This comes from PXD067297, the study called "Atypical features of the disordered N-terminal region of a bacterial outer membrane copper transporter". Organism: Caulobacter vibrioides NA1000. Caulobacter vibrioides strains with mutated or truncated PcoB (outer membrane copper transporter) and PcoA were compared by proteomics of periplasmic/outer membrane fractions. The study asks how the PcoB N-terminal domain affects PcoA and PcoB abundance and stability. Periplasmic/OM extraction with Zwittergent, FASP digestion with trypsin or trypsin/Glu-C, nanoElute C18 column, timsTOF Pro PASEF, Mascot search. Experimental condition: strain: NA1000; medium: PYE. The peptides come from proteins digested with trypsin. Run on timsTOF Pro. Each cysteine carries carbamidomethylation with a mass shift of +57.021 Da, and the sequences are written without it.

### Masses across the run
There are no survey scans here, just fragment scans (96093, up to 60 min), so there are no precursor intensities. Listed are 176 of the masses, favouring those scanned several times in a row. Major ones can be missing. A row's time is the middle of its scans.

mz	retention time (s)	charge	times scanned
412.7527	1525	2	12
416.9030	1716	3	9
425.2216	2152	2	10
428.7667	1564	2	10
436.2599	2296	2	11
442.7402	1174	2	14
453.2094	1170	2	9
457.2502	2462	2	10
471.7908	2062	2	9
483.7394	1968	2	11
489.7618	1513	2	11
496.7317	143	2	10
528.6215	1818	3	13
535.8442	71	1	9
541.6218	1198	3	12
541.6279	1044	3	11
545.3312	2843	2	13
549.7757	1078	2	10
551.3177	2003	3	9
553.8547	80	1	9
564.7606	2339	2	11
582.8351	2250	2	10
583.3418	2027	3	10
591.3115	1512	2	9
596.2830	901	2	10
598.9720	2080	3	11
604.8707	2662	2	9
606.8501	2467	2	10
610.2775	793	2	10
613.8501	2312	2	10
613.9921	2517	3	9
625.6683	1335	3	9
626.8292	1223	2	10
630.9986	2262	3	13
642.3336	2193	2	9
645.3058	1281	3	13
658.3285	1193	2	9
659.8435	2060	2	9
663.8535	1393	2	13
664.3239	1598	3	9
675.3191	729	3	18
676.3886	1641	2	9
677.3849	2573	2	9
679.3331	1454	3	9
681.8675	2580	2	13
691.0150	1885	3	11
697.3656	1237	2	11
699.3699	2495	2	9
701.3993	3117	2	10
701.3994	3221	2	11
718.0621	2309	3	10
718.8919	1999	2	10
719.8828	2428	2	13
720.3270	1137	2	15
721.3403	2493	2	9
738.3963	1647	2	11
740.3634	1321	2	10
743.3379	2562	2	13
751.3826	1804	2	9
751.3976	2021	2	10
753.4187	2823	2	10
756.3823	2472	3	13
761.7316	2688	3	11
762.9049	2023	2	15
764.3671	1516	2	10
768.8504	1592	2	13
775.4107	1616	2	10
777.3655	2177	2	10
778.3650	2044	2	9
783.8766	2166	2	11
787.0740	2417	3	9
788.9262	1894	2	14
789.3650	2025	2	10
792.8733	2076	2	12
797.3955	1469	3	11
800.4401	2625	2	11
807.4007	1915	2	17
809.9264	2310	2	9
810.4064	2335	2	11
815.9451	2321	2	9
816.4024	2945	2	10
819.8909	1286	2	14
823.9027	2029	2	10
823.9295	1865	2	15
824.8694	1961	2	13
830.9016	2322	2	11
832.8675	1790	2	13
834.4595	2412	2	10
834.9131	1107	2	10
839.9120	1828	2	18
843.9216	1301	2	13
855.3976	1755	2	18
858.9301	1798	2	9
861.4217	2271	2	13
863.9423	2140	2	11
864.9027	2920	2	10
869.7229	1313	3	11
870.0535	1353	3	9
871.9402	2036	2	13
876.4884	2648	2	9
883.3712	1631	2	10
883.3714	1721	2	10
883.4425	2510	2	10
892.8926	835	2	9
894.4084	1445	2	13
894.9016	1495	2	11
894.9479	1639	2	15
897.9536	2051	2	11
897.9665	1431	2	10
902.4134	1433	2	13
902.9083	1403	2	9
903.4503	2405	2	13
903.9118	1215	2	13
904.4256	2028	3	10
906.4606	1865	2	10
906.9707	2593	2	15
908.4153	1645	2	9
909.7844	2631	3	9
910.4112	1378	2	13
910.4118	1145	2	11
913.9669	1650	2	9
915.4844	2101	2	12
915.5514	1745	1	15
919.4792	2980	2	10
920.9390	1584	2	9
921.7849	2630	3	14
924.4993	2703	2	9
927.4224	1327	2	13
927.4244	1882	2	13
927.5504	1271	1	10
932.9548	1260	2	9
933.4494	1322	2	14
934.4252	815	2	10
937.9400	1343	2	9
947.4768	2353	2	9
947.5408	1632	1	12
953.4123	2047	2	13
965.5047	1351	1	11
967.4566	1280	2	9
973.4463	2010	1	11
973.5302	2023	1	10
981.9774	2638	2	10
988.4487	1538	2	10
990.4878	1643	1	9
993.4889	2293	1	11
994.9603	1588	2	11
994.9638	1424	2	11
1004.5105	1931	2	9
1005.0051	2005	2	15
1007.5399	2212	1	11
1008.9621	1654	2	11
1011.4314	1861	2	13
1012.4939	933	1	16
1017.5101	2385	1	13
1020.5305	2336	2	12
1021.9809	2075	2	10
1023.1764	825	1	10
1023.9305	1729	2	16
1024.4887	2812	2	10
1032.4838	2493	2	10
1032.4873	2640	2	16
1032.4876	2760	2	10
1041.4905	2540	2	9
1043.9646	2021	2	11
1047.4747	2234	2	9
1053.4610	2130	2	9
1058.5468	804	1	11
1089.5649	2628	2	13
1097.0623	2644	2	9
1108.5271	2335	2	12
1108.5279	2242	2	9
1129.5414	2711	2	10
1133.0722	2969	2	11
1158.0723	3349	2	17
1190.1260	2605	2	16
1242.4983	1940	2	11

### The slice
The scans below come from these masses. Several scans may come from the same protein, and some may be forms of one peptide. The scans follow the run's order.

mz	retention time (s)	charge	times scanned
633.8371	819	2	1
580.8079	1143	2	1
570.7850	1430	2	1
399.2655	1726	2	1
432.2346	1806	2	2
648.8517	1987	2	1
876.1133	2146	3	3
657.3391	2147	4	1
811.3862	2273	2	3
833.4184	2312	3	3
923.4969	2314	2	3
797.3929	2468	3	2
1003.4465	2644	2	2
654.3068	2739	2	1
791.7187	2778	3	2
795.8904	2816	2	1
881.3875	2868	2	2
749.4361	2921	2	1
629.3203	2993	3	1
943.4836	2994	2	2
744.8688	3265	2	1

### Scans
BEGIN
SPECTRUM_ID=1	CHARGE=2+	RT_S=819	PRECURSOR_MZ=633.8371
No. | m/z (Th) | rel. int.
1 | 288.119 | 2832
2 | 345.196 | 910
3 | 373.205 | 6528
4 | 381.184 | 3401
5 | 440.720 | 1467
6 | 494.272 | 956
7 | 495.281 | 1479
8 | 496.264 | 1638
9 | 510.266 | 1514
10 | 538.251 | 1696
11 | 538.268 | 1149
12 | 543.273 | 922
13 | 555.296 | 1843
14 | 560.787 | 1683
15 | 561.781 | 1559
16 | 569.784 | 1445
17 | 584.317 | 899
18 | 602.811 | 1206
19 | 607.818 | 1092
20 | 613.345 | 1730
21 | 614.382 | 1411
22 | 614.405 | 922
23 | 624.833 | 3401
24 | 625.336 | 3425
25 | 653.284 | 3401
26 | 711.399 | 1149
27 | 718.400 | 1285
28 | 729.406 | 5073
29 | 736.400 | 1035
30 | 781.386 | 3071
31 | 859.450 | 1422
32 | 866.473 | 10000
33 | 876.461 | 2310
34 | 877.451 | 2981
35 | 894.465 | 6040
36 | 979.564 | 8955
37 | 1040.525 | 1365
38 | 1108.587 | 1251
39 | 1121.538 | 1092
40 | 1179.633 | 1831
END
Assigned peaks:
373.205,y3 +PEK
614.382,y5 +KL
729.406,y6 +D
866.473,y7 +H
979.564,y8 +L
1108.587,y9 +E
1179.633,y10 +A
288.119,b3 +SAE
538.268,b5 +LH
653.284,b6 +D
781.386,b7 +K
894.465,b8 +L
496.264,b9^2 +P
560.787,b10^2 +E
711.399,y6-H2O
876.461,b8-H2O
877.451,b8-NH3
510.266,a5
624.833,prec-H2O^2
625.336,prec-NH3^2
494.272,int LHDK
Putative peptide: SAELHDKLPEK
Match probability: 0.99

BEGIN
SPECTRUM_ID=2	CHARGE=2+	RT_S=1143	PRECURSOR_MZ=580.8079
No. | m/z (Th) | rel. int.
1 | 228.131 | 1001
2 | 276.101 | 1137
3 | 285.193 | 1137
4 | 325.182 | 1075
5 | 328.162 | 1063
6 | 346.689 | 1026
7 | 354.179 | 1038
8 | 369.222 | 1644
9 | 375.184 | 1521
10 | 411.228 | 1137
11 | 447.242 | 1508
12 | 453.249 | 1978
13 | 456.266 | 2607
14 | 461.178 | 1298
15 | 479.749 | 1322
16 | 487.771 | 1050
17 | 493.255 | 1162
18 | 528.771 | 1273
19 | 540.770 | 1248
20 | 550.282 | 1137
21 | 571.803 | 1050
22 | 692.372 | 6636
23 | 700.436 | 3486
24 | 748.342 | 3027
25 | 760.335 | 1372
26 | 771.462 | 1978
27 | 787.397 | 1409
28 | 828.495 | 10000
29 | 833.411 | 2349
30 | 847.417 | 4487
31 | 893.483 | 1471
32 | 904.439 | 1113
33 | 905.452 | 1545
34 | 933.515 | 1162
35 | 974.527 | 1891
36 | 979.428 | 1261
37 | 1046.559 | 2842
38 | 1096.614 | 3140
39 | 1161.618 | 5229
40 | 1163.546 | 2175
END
Assigned peaks:
700.436,y7
771.462,y8 +A
828.495,y9 +G
1046.559,y11 +AM[Oxidation]
461.178,b5
479.749,y10-NH3^2
571.803,prec-H2O^2
276.101,int AM[Oxidation]G
Putative peptide: NAM[Oxidation]GAQAVALAK
Match probability: 0.90

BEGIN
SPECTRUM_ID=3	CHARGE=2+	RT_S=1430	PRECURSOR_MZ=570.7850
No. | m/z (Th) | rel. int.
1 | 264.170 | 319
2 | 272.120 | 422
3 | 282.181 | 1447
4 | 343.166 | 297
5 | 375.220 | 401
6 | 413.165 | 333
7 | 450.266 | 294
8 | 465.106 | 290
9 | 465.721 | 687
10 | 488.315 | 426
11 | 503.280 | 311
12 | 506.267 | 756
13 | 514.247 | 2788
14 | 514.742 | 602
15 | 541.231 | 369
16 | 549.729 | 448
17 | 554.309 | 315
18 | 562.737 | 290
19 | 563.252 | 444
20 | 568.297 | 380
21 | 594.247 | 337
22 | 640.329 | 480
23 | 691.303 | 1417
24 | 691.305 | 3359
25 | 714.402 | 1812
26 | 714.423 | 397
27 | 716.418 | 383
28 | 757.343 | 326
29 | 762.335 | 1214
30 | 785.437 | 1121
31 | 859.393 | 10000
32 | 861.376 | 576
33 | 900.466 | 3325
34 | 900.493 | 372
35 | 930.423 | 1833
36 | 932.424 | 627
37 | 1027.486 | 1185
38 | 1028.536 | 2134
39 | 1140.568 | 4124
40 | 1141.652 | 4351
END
Assigned peaks:
594.247,y4
691.303,y5 +P
762.335,y6 +A
859.393,y7 +P
930.423,y8 +A
465.721,y8^2
1027.486,y9 +P
514.247,y9^2
282.181,b3 +LPA
450.266,b5 +PA
264.170,b3-H2O
1140.568,prec
Putative peptide: LPAPAPCMQR
Match probability: 0.99

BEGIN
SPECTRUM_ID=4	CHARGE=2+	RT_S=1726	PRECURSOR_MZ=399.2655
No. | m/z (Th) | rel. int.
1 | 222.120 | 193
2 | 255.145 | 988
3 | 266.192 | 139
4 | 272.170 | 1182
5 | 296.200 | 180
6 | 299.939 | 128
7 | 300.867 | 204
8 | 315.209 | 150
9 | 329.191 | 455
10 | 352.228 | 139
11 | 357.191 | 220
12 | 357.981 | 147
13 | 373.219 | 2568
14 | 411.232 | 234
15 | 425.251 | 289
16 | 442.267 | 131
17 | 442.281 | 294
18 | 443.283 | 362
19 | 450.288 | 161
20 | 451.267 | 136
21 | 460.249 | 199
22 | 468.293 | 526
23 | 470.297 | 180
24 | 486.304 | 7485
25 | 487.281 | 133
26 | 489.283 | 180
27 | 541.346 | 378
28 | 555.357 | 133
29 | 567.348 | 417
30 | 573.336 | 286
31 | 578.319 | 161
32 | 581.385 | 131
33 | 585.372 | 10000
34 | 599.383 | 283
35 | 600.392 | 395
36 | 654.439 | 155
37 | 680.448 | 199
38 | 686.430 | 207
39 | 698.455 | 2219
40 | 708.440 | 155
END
Assigned peaks:
272.170,y2 +PR
373.219,y3 +T
486.304,y4 +L
585.372,y5 +V
698.455,y6 +L
255.145,y2-NH3
468.293,y4-H2O
680.448,y6-H2O
Putative peptide: VLVLTPR
Match probability: 0.99

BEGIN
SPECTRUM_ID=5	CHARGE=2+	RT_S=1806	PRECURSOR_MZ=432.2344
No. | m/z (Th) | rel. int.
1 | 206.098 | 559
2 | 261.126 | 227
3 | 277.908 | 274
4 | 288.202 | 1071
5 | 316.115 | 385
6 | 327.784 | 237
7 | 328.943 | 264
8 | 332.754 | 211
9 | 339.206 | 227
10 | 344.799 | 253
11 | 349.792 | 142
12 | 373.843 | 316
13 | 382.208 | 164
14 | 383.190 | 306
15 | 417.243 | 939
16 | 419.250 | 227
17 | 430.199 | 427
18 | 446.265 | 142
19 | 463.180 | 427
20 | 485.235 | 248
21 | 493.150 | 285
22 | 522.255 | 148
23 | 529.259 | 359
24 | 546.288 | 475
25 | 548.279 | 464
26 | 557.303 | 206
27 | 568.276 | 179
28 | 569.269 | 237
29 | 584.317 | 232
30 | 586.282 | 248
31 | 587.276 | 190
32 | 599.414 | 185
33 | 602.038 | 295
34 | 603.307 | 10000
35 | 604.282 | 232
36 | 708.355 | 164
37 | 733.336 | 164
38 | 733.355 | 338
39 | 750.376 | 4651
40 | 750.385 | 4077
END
Assigned peaks:
288.202,y2 +LR
417.243,y3 +E
546.288,y4 +E
603.307,y5 +G
750.376,y6 +F
529.259,y4-NH3
586.282,y5-NH3
733.355,y6-NH3
316.115,int GEE
463.180,int FGEE
Putative peptide: LFGEELR
Match probability: 0.99

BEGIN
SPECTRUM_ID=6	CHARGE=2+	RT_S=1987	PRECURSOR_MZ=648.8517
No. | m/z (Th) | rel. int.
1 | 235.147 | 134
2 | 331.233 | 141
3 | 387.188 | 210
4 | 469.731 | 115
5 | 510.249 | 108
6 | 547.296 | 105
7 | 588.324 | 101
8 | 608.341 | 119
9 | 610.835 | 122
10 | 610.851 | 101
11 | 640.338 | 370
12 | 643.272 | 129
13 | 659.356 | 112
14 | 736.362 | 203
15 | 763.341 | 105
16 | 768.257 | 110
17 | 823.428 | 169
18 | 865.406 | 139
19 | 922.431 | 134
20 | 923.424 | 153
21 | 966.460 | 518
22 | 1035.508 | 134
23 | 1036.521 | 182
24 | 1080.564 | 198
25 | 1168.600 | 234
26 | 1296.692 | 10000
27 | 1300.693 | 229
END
Assigned peaks:
331.233,y3 +LAK
966.460,b8
640.338,prec-NH3^2
1296.692,prec
Putative peptide: RFGFVETELAK
Match probability: 0.60
Another precursor seems to contribute: VYLGESFTEPR (2+), giving y6 736.362, y7 865.406, y8 922.431, y9 1035.508

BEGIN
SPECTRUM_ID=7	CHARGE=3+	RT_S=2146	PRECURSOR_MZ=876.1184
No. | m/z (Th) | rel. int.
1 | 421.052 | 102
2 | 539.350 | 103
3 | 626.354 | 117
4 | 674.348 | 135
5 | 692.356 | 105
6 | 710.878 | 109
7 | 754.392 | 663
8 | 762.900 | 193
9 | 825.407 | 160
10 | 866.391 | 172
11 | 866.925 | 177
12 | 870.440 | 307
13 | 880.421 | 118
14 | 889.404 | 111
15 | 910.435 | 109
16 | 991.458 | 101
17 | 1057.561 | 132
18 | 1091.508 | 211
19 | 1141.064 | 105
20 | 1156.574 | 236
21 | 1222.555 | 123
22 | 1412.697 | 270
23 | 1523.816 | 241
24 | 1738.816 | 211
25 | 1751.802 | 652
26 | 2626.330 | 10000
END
Assigned peaks:
754.392,y15^2
870.440,prec-NH3^3
2626.330,prec
Putative peptide: KFAQAAGVSCVPGHIGEIADTAEAVK
Match probability: 0.60

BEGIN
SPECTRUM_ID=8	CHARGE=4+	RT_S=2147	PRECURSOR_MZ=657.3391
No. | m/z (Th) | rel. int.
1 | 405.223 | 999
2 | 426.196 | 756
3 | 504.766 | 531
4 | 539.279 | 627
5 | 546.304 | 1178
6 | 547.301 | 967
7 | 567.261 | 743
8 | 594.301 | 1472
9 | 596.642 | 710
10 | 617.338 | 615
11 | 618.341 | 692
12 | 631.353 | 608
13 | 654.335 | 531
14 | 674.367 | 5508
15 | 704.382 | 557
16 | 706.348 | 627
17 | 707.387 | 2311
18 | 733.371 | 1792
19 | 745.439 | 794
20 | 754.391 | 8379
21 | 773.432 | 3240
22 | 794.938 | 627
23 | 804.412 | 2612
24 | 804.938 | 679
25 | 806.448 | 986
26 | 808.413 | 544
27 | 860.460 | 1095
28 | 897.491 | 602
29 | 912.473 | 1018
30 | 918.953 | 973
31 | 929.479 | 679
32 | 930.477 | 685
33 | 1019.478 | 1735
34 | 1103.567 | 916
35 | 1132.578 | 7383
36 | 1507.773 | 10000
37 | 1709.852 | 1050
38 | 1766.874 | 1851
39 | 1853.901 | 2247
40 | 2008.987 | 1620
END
Assigned peaks:
618.341,y6
733.371,y7 +D
804.412,y8 +A
1103.567,y11 +GEI
1507.773,y15
754.391,y15^2
1766.874,y17 +CV
1853.901,y18 +S
546.304,b5
617.338,b6 +A
674.367,b7 +G
773.432,b8 +V
860.460,b9 +S
1709.852,b17
2008.987,b20 +IAD
918.953,y18-NH3^2
745.439,a8
405.223,int PGHI
Putative peptide: KFAQAAGVSCVPGHIGEIADTAEAVK
Match probability: 0.90

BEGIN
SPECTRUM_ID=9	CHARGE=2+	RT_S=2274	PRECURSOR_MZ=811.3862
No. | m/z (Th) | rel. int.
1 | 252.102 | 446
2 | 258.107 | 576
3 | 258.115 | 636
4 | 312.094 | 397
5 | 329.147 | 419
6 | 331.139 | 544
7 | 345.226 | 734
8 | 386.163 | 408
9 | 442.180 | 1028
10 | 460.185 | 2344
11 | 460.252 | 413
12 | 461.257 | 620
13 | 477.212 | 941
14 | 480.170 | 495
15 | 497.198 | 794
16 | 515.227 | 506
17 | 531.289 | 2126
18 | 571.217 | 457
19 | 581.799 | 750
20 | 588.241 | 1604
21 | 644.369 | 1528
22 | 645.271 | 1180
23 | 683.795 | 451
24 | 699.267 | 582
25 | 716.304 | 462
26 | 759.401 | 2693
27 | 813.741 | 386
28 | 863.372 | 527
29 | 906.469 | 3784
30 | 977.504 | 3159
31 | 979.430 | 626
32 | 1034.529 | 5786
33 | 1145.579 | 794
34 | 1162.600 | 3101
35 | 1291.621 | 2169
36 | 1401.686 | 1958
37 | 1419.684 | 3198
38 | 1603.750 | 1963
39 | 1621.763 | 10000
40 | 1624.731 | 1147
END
Assigned peaks:
345.226,y3 +VAR
460.252,y4 +D
531.289,y5 +A
644.369,y6 +I
759.401,y7 +D
906.469,y8 +F
977.504,y9 +A
1034.529,y10 +G
1162.600,y11 +Q
581.799,y11^2
1291.621,y12 +E
1419.684,y13 +Q
331.139,b3 +MAQ
460.185,b4 +E
588.241,b5 +Q
645.271,b6 +G
716.304,b7 +A
863.372,b8 +F
1145.579,y11-NH3
1401.686,y13-H2O
442.180,b4-H2O
571.217,b5-NH3
699.267,b7-NH3
1621.763,prec
258.107,int QE
329.147,int AQE
Putative peptide: MAQEQGAFDIADVAR
Match probability: 0.99

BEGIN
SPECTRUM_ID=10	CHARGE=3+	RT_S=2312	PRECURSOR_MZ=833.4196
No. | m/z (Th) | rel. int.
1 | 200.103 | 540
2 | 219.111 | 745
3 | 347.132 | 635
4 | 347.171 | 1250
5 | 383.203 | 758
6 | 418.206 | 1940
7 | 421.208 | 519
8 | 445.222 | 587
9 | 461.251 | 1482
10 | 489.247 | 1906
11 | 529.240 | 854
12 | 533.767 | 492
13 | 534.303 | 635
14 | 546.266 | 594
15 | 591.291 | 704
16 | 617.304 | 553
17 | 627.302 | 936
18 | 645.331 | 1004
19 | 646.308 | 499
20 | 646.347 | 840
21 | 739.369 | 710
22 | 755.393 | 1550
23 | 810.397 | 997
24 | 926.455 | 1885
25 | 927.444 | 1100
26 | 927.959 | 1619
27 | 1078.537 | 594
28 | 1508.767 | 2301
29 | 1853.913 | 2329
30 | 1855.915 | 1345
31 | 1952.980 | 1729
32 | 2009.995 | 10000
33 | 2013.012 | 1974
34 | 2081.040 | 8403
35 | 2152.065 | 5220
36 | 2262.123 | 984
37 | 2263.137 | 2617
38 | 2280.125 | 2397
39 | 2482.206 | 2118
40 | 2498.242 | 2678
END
Against scan 8, the neutral mass is about 128.09 Da lighter. The peaks in common include that scan's y18. Moved by the same mass: scan 8's b5 to 418.206 (b4 here), b6 to 489.247 (b5 here), b7 to 546.266 (b6 here), b8 to 645.331 (b7 here).
Assigned peaks:
1853.913,y18
927.444,y18^2
1952.980,y19 +V
2009.995,y20 +G
2081.040,y21 +A
2152.065,y22 +A
2280.125,y23 +Q
219.111,b2 +FA
347.171,b3 +Q
418.206,b4 +A
489.247,b5 +A
546.266,b6 +G
645.331,b7 +V
2262.123,y23-H2O
2263.137,y23-NH3
529.240,b6-NH3
461.251,a5
2498.242,prec
200.103,int AQ
591.291,int PGHIGE
Putative peptide: FAQAAGVSCVPGHIGEIADTAEAVK
Match probability: 0.90

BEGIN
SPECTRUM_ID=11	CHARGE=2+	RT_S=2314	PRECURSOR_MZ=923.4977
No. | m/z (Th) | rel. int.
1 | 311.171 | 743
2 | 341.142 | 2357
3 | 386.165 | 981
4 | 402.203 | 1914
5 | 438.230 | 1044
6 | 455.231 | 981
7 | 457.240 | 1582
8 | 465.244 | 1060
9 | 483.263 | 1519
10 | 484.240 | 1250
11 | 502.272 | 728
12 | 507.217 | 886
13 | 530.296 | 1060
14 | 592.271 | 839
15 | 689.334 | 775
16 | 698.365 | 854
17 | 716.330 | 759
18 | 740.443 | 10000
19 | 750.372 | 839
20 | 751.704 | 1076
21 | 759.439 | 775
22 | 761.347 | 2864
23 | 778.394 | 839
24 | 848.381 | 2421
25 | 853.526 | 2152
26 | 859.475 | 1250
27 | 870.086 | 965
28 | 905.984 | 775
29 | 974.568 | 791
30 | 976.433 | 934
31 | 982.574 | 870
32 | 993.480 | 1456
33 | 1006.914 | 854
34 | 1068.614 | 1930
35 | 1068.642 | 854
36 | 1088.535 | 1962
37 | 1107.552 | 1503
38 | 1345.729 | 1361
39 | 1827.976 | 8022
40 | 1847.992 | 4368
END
Assigned peaks:
530.296,y5
740.443,y7 +PL
853.526,y8 +L
1068.614,y11 +SGA
1345.729,y13 +NY
859.475,y17^2
402.203,b4
993.480,b10
483.263,b5-H2O
484.240,b5-NH3
761.347,b7-NH3
848.381,b8-NH3
976.433,b10-NH3
1088.535,b11-H2O
Putative peptide: QTATVNYSGALPLAQGVR
Match probability: 0.90

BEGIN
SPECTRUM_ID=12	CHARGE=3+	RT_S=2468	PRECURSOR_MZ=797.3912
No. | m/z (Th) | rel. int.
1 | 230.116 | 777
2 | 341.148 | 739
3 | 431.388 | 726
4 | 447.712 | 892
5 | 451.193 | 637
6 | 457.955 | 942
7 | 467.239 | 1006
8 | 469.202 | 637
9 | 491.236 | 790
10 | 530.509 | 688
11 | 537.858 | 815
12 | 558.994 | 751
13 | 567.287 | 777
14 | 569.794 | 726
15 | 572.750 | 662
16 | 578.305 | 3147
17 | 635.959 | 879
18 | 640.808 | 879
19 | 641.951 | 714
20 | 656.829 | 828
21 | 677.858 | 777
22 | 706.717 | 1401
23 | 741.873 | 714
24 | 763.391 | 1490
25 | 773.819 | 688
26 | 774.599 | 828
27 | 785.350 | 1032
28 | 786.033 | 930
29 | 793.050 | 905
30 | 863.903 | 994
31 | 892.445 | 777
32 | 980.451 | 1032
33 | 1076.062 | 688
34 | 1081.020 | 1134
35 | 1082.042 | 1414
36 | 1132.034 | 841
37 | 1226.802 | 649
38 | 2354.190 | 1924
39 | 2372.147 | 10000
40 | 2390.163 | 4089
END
Assigned peaks:
578.305,y5
763.391,y7 +NA
1081.020,y21^2
230.116,b2 +QT
741.873,y14-H2O^2
341.148,b4-NH3
469.202,b5-NH3
567.287,b12-H2O^2
640.808,b13-H2O^2
2390.163,prec
Putative peptide: QTGAQAVHPGFGFLSENAGFAQR
Match probability: 0.60

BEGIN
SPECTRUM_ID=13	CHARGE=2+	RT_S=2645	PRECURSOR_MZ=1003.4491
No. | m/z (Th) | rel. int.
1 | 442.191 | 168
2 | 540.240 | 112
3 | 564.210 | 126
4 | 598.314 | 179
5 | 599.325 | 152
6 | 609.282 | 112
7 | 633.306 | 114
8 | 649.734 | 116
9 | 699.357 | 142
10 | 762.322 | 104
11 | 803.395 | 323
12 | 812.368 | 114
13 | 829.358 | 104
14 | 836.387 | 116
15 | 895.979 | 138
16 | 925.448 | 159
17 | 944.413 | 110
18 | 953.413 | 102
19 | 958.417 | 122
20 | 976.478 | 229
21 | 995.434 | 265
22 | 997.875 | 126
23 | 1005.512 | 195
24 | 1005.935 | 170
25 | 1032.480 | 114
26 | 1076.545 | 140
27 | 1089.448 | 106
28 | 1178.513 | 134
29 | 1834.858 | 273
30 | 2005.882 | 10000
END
Assigned peaks:
633.306,y5
803.395,y7 +GL
1178.513,y10 +EMD
442.191,b4
944.413,y17-NH3^2
2005.882,prec
Putative peptide: TPDQSDLAEMDGLWNDAK
Match probability: 0.60

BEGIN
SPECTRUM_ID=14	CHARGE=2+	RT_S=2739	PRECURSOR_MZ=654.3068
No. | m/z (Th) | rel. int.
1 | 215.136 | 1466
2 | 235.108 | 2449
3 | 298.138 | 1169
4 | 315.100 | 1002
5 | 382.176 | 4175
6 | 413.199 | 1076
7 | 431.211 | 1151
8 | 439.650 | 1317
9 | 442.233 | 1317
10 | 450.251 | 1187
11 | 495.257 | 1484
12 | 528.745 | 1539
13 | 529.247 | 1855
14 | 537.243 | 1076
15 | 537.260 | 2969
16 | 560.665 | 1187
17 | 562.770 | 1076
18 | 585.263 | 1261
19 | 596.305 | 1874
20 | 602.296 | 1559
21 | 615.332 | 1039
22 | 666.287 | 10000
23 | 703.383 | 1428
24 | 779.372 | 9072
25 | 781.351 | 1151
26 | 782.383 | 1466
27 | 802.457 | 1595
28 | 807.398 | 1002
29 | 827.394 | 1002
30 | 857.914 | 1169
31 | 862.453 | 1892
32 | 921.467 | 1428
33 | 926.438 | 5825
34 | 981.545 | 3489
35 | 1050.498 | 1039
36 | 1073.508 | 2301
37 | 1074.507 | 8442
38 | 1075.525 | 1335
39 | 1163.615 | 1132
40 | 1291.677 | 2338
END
Assigned peaks:
537.243,y4
666.287,y5 +E
779.372,y6 +L
926.438,y7 +F
1073.508,y8 +F
537.260,y8^2
235.108,b2 +SF
382.176,b3 +F
529.247,b4 +F
528.745,y8-NH3^2
Putative peptide: SFFFLEM[Oxidation]NTR
Match probability: 0.99

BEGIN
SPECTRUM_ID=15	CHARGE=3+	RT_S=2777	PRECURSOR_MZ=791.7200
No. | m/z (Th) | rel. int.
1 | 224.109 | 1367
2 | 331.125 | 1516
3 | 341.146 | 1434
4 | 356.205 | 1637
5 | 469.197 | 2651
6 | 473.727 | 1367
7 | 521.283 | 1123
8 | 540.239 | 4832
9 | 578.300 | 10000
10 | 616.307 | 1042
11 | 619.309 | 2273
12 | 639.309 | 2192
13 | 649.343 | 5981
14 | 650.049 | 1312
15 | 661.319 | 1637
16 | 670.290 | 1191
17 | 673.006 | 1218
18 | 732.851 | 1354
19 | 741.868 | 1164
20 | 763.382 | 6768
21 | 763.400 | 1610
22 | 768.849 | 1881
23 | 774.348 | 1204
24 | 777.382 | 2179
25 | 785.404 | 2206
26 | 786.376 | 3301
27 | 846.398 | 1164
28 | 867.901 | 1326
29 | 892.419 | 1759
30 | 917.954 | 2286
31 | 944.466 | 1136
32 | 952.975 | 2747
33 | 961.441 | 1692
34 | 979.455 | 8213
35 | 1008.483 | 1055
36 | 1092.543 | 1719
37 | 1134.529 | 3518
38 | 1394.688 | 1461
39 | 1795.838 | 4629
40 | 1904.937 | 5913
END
Assigned peaks:
521.283,y4
578.300,y5 +G
649.343,y6 +A
763.382,y7 +N
892.419,y8 +E
979.455,y9 +S
1092.543,y10 +L
1904.937,y18
952.975,y18^2
341.146,b4
469.197,b5 +Q
540.239,b6 +A
639.309,b7 +V
1134.529,b12
1394.688,b14 +FL
1795.838,b18
356.205,y3-H2O
961.441,y9-H2O
741.868,y14-H2O^2
944.466,y18-NH3^2
1008.483,y19-NH3^2
732.851,b15-NH3^2
331.125,int SEN
Putative peptide: [Gln->pyro-Glu]-QTGAQAVHPGFGFLSENAGFAQR
Match probability: 0.99

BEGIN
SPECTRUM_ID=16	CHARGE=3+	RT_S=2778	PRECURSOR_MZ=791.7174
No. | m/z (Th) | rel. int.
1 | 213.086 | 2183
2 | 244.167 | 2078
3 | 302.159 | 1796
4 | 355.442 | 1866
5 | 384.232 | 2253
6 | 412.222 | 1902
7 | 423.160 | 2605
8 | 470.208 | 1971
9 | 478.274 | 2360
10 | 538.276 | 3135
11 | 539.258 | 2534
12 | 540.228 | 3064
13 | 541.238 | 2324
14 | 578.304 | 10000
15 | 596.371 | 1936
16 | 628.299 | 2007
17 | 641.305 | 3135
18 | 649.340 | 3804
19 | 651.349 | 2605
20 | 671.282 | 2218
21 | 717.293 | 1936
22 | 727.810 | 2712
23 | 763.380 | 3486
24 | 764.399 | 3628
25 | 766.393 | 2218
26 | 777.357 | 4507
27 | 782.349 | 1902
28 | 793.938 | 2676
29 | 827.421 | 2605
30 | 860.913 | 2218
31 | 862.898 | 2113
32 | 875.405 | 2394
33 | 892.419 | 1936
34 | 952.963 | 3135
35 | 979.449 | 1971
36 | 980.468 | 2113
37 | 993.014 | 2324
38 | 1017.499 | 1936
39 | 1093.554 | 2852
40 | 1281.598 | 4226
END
Same precursor as scan 15 and at about the same time. Shared peaks include that scan's b6, y5, y6, y7, y8, y9 and y18^2.
Assigned peaks:
578.304,y5
649.340,y6 +A
763.380,y7 +N
892.419,y8 +E
979.449,y9 +S
952.963,y18^2
213.086,b2 +[Gln->pyro-Glu]-QT
540.228,b6
539.258,b11^2
1281.598,b13 +GF
641.305,b13^2
862.898,b17^2
875.405,y8-NH3
Putative peptide: [Gln->pyro-Glu]-QTGAQAVHPGFGFLSENAGFAQR
Match probability: 0.90

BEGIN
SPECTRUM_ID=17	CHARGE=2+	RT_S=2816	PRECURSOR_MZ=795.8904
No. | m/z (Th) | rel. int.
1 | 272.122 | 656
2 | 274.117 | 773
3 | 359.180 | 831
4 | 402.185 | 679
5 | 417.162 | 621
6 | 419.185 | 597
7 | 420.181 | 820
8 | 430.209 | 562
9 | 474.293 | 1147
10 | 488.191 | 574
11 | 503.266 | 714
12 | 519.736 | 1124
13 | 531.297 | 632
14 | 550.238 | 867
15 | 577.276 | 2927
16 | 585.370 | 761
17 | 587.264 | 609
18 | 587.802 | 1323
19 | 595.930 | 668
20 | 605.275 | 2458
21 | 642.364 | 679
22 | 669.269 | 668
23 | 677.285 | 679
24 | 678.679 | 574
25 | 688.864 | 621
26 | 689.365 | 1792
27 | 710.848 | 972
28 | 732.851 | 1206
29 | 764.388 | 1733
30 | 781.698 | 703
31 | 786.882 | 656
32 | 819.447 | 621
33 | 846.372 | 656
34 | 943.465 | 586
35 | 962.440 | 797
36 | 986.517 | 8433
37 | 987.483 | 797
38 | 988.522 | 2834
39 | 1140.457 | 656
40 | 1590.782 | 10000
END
Assigned peaks:
474.293,y4
986.517,y9
419.185,b4
605.275,b5 +W
587.264,b5-H2O
577.276,a5
786.882,prec-H2O^2
1590.782,prec
Putative peptide: VGFDWPTANEVLDK
Match probability: 0.60

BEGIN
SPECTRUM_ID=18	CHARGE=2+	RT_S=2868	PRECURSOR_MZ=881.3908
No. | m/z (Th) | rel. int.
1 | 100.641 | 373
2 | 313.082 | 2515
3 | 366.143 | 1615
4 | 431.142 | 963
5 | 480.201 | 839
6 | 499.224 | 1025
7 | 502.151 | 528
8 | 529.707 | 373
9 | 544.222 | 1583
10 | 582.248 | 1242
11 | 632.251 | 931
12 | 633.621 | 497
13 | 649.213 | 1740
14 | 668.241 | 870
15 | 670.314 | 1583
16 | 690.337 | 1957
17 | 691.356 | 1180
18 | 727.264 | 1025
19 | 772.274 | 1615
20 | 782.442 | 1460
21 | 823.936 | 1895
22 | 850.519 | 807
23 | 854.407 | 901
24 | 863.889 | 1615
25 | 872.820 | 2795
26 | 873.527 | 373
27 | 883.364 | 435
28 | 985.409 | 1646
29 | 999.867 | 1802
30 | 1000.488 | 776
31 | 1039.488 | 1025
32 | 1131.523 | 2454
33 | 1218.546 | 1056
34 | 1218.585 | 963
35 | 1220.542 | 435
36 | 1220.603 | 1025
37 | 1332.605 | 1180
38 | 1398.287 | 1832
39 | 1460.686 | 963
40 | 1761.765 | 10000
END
Assigned peaks:
690.337,y6
1000.488,y8 +FY
1131.523,y9 +M
1218.546,y10 +S
1460.686,y12 +EI
431.142,b4
544.222,b5 +I
1761.765,prec
Putative peptide: EGDEISMFYDPMISK
Match probability: 0.90

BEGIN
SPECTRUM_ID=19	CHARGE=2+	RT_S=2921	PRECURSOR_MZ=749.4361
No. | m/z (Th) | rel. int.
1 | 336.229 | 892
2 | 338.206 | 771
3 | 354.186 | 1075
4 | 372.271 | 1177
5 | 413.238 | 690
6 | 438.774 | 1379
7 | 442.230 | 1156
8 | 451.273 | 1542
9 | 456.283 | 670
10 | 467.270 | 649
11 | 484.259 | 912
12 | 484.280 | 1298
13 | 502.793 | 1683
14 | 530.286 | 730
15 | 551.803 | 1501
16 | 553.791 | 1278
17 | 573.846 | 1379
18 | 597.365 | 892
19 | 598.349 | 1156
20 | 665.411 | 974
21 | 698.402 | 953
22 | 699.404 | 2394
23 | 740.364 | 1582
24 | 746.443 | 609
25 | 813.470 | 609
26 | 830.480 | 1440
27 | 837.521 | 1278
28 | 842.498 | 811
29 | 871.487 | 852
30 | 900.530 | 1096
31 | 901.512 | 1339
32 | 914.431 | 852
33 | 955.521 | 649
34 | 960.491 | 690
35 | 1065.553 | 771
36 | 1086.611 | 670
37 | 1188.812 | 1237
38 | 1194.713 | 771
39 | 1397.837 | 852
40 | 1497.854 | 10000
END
Assigned peaks:
830.480,y7
901.512,y8 +A
413.238,b4
484.280,b5 +A
597.365,b6 +L
1194.713,b12
456.283,a5
Putative peptide: TPLTALATQAILER
Match probability: 0.90

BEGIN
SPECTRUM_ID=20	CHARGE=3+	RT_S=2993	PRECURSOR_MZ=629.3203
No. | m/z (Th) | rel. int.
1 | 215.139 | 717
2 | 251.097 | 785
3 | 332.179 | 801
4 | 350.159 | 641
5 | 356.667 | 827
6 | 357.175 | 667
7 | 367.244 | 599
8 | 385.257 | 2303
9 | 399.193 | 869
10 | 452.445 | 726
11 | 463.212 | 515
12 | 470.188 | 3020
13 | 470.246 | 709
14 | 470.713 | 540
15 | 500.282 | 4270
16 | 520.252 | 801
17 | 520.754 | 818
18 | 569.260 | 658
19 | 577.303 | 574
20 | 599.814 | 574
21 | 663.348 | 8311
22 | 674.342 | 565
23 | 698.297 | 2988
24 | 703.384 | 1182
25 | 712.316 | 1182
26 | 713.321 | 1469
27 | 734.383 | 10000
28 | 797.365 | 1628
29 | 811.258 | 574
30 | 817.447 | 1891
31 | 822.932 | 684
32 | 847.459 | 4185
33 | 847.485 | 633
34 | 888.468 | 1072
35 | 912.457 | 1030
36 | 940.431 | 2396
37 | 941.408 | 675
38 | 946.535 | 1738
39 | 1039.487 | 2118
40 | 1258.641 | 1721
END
Assigned peaks:
385.257,y3 +LPR
500.282,y4 +D
663.348,y5 +Y
332.179,y5^2
734.383,y6 +A
847.459,y7 +L
946.535,y8 +V
712.316,b6
940.431,b8 +VE
1039.487,b9 +V
367.244,y3-H2O
215.139,a2
357.175,int QEV
470.188,int EPDQ
569.260,int PDQEV
698.297,int PDQEVE
Putative peptide: IEPDQEVEVLAYDLPR
Match probability: 0.90

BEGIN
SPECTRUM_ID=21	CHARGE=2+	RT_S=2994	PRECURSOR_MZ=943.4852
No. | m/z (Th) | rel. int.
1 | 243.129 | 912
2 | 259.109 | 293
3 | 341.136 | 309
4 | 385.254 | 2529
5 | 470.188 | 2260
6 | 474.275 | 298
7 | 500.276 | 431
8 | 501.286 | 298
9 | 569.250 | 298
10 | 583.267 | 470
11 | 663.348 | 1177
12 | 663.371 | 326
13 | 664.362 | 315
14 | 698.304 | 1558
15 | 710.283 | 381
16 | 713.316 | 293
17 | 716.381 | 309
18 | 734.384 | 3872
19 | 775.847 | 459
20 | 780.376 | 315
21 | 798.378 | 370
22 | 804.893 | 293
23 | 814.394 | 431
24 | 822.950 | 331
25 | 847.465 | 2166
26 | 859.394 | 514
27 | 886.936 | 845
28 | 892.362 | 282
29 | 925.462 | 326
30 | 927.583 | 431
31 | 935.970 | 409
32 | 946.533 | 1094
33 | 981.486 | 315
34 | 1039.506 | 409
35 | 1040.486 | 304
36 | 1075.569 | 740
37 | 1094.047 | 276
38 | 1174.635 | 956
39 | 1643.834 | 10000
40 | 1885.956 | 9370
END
The same neutral mass as scan 20, in a different charge state and at about the same time. The peaks in common include that scan's b9, y3, y4, y5, y6, y7 and y8.
Assigned peaks:
385.254,y3 +LPR
500.276,y4 +D
663.348,y5 +Y
734.384,y6 +A
847.465,y7 +L
946.533,y8 +V
1075.569,y9 +E
1174.635,y10 +V
716.381,y12^2 +QE
1643.834,y14 +PD
886.936,y15^2 +E
243.129,b2 +IE
583.267,b5 +PDQ
1039.506,b9
1885.956,prec
470.188,int EPDQ
Putative peptide: IEPDQEVEVLAYDLPR
Match probability: 0.99

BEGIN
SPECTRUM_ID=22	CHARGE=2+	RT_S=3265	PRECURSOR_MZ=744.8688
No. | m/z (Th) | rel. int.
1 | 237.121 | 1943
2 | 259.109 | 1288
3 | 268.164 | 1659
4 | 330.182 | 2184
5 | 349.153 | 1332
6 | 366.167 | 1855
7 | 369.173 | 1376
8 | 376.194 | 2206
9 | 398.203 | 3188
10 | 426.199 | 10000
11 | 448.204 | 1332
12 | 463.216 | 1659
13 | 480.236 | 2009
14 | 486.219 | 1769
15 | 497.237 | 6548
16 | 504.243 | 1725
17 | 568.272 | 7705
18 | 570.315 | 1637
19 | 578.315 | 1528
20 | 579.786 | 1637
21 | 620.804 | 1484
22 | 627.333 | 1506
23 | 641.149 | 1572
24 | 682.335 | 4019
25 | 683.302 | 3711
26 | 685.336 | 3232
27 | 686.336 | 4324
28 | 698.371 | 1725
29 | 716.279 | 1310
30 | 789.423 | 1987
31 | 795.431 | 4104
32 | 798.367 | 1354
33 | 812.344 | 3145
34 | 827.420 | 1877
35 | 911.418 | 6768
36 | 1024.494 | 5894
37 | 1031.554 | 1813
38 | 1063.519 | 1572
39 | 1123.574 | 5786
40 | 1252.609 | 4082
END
Assigned peaks:
237.121,y2 +FA
366.167,y3 +E
578.315,y5 +LV
1063.519,y10
426.199,b5
497.237,b6 +A
568.272,b7 +A
683.302,b8 +D
812.344,b9 +E
911.418,b10 +V
1024.494,b11 +L
1123.574,b12 +V
1252.609,b13 +E
398.203,a5
268.164,int PVA
Putative peptide: GGDPVAADEVLVEFA
Match probability: 0.99

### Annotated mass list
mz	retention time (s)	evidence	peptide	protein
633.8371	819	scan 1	SAELHDKLPEK	propionyl-CoA carboxylase (A0A0H3CA85)
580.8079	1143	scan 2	NAM[Oxidation]GAQAVALAK	propionyl-CoA carboxylase (A0A0H3CA85)
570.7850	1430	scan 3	LPAPAPCMQR	aldehyde dehydrogenase (NAD(+)) (A0A0H3C7Q9)
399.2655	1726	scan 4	VLVLTPR	propionyl-CoA carboxylase (A0A0H3CA85)
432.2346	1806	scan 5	LFGEELR	aldehyde dehydrogenase (NAD(+)) (A0A0H3C7Q9)
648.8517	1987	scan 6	RFGFVETELAK (uncertain)	Nucleoside triphosphate pyrophosphohydrolase (A0A0H3C8A3), if the peptide is right
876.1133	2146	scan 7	KFAQAAGVSCVPGHIGEIADTAEAVK (uncertain)	propionyl-CoA carboxylase (A0A0H3CA85), if the peptide is right
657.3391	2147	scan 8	KFAQAAGVSCVPGHIGEIADTAEAVK	propionyl-CoA carboxylase (A0A0H3CA85)
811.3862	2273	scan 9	MAQEQGAFDIADVAR	Nucleoside triphosphate pyrophosphohydrolase (A0A0H3C8A3)
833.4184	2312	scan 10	FAQAAGVSCVPGHIGEIADTAEAVK	propionyl-CoA carboxylase (A0A0H3CA85)
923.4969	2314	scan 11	QTATVNYSGALPLAQGVR	aldehyde dehydrogenase (NAD(+)) (A0A0H3C7Q9)
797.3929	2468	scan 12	QTGAQAVHPGFGFLSENAGFAQR (uncertain)	propionyl-CoA carboxylase (A0A0H3CA85), if the peptide is right
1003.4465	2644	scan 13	TPDQSDLAEMDGLWNDAK (uncertain)	Nucleoside triphosphate pyrophosphohydrolase (A0A0H3C8A3), if the peptide is right
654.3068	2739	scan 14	SFFFLEM[Oxidation]NTR	propionyl-CoA carboxylase (A0A0H3CA85)
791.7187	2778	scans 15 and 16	[Gln->pyro-Glu]-QTGAQAVHPGFGFLSENAGFAQR	propionyl-CoA carboxylase (A0A0H3CA85)
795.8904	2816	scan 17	VGFDWPTANEVLDK (uncertain)	Nucleoside triphosphate pyrophosphohydrolase (A0A0H3C8A3), if the peptide is right
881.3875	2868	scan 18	EGDEISMFYDPMISK	propionyl-CoA carboxylase (A0A0H3CA85)
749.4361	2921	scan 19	TPLTALATQAILER	aldehyde dehydrogenase (NAD(+)) (A0A0H3C7Q9)
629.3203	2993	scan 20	IEPDQEVEVLAYDLPR	Oxidoreductase (A0A0H3C6N8)
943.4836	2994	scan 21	IEPDQEVEVLAYDLPR	Oxidoreductase (A0A0H3C6N8)
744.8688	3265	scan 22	GGDPVAADEVLVEFA	propionyl-CoA carboxylase (A0A0H3CA85)

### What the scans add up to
- Scans 1, 2, 4, 8, 10, 14, 15, 16, 18 and 22: 9 peptides of propionyl-CoA carboxylase (CCNA_02261, A0A0H3CA85). These scans cover residues 72-94, 121-146, 253-264, 283-292, 383-397, 577-594 and 655-669 of its 669 residues. Scans 7 and 12 may belong here too.
- Scans 3, 5, 11 and 19: 4 peptides of aldehyde dehydrogenase (NAD(+)) (CCNA_01274, A0A0H3C7Q9). These scans cover residues 80-86, 187-200, 384-393 and 487-504 of its 507 residues.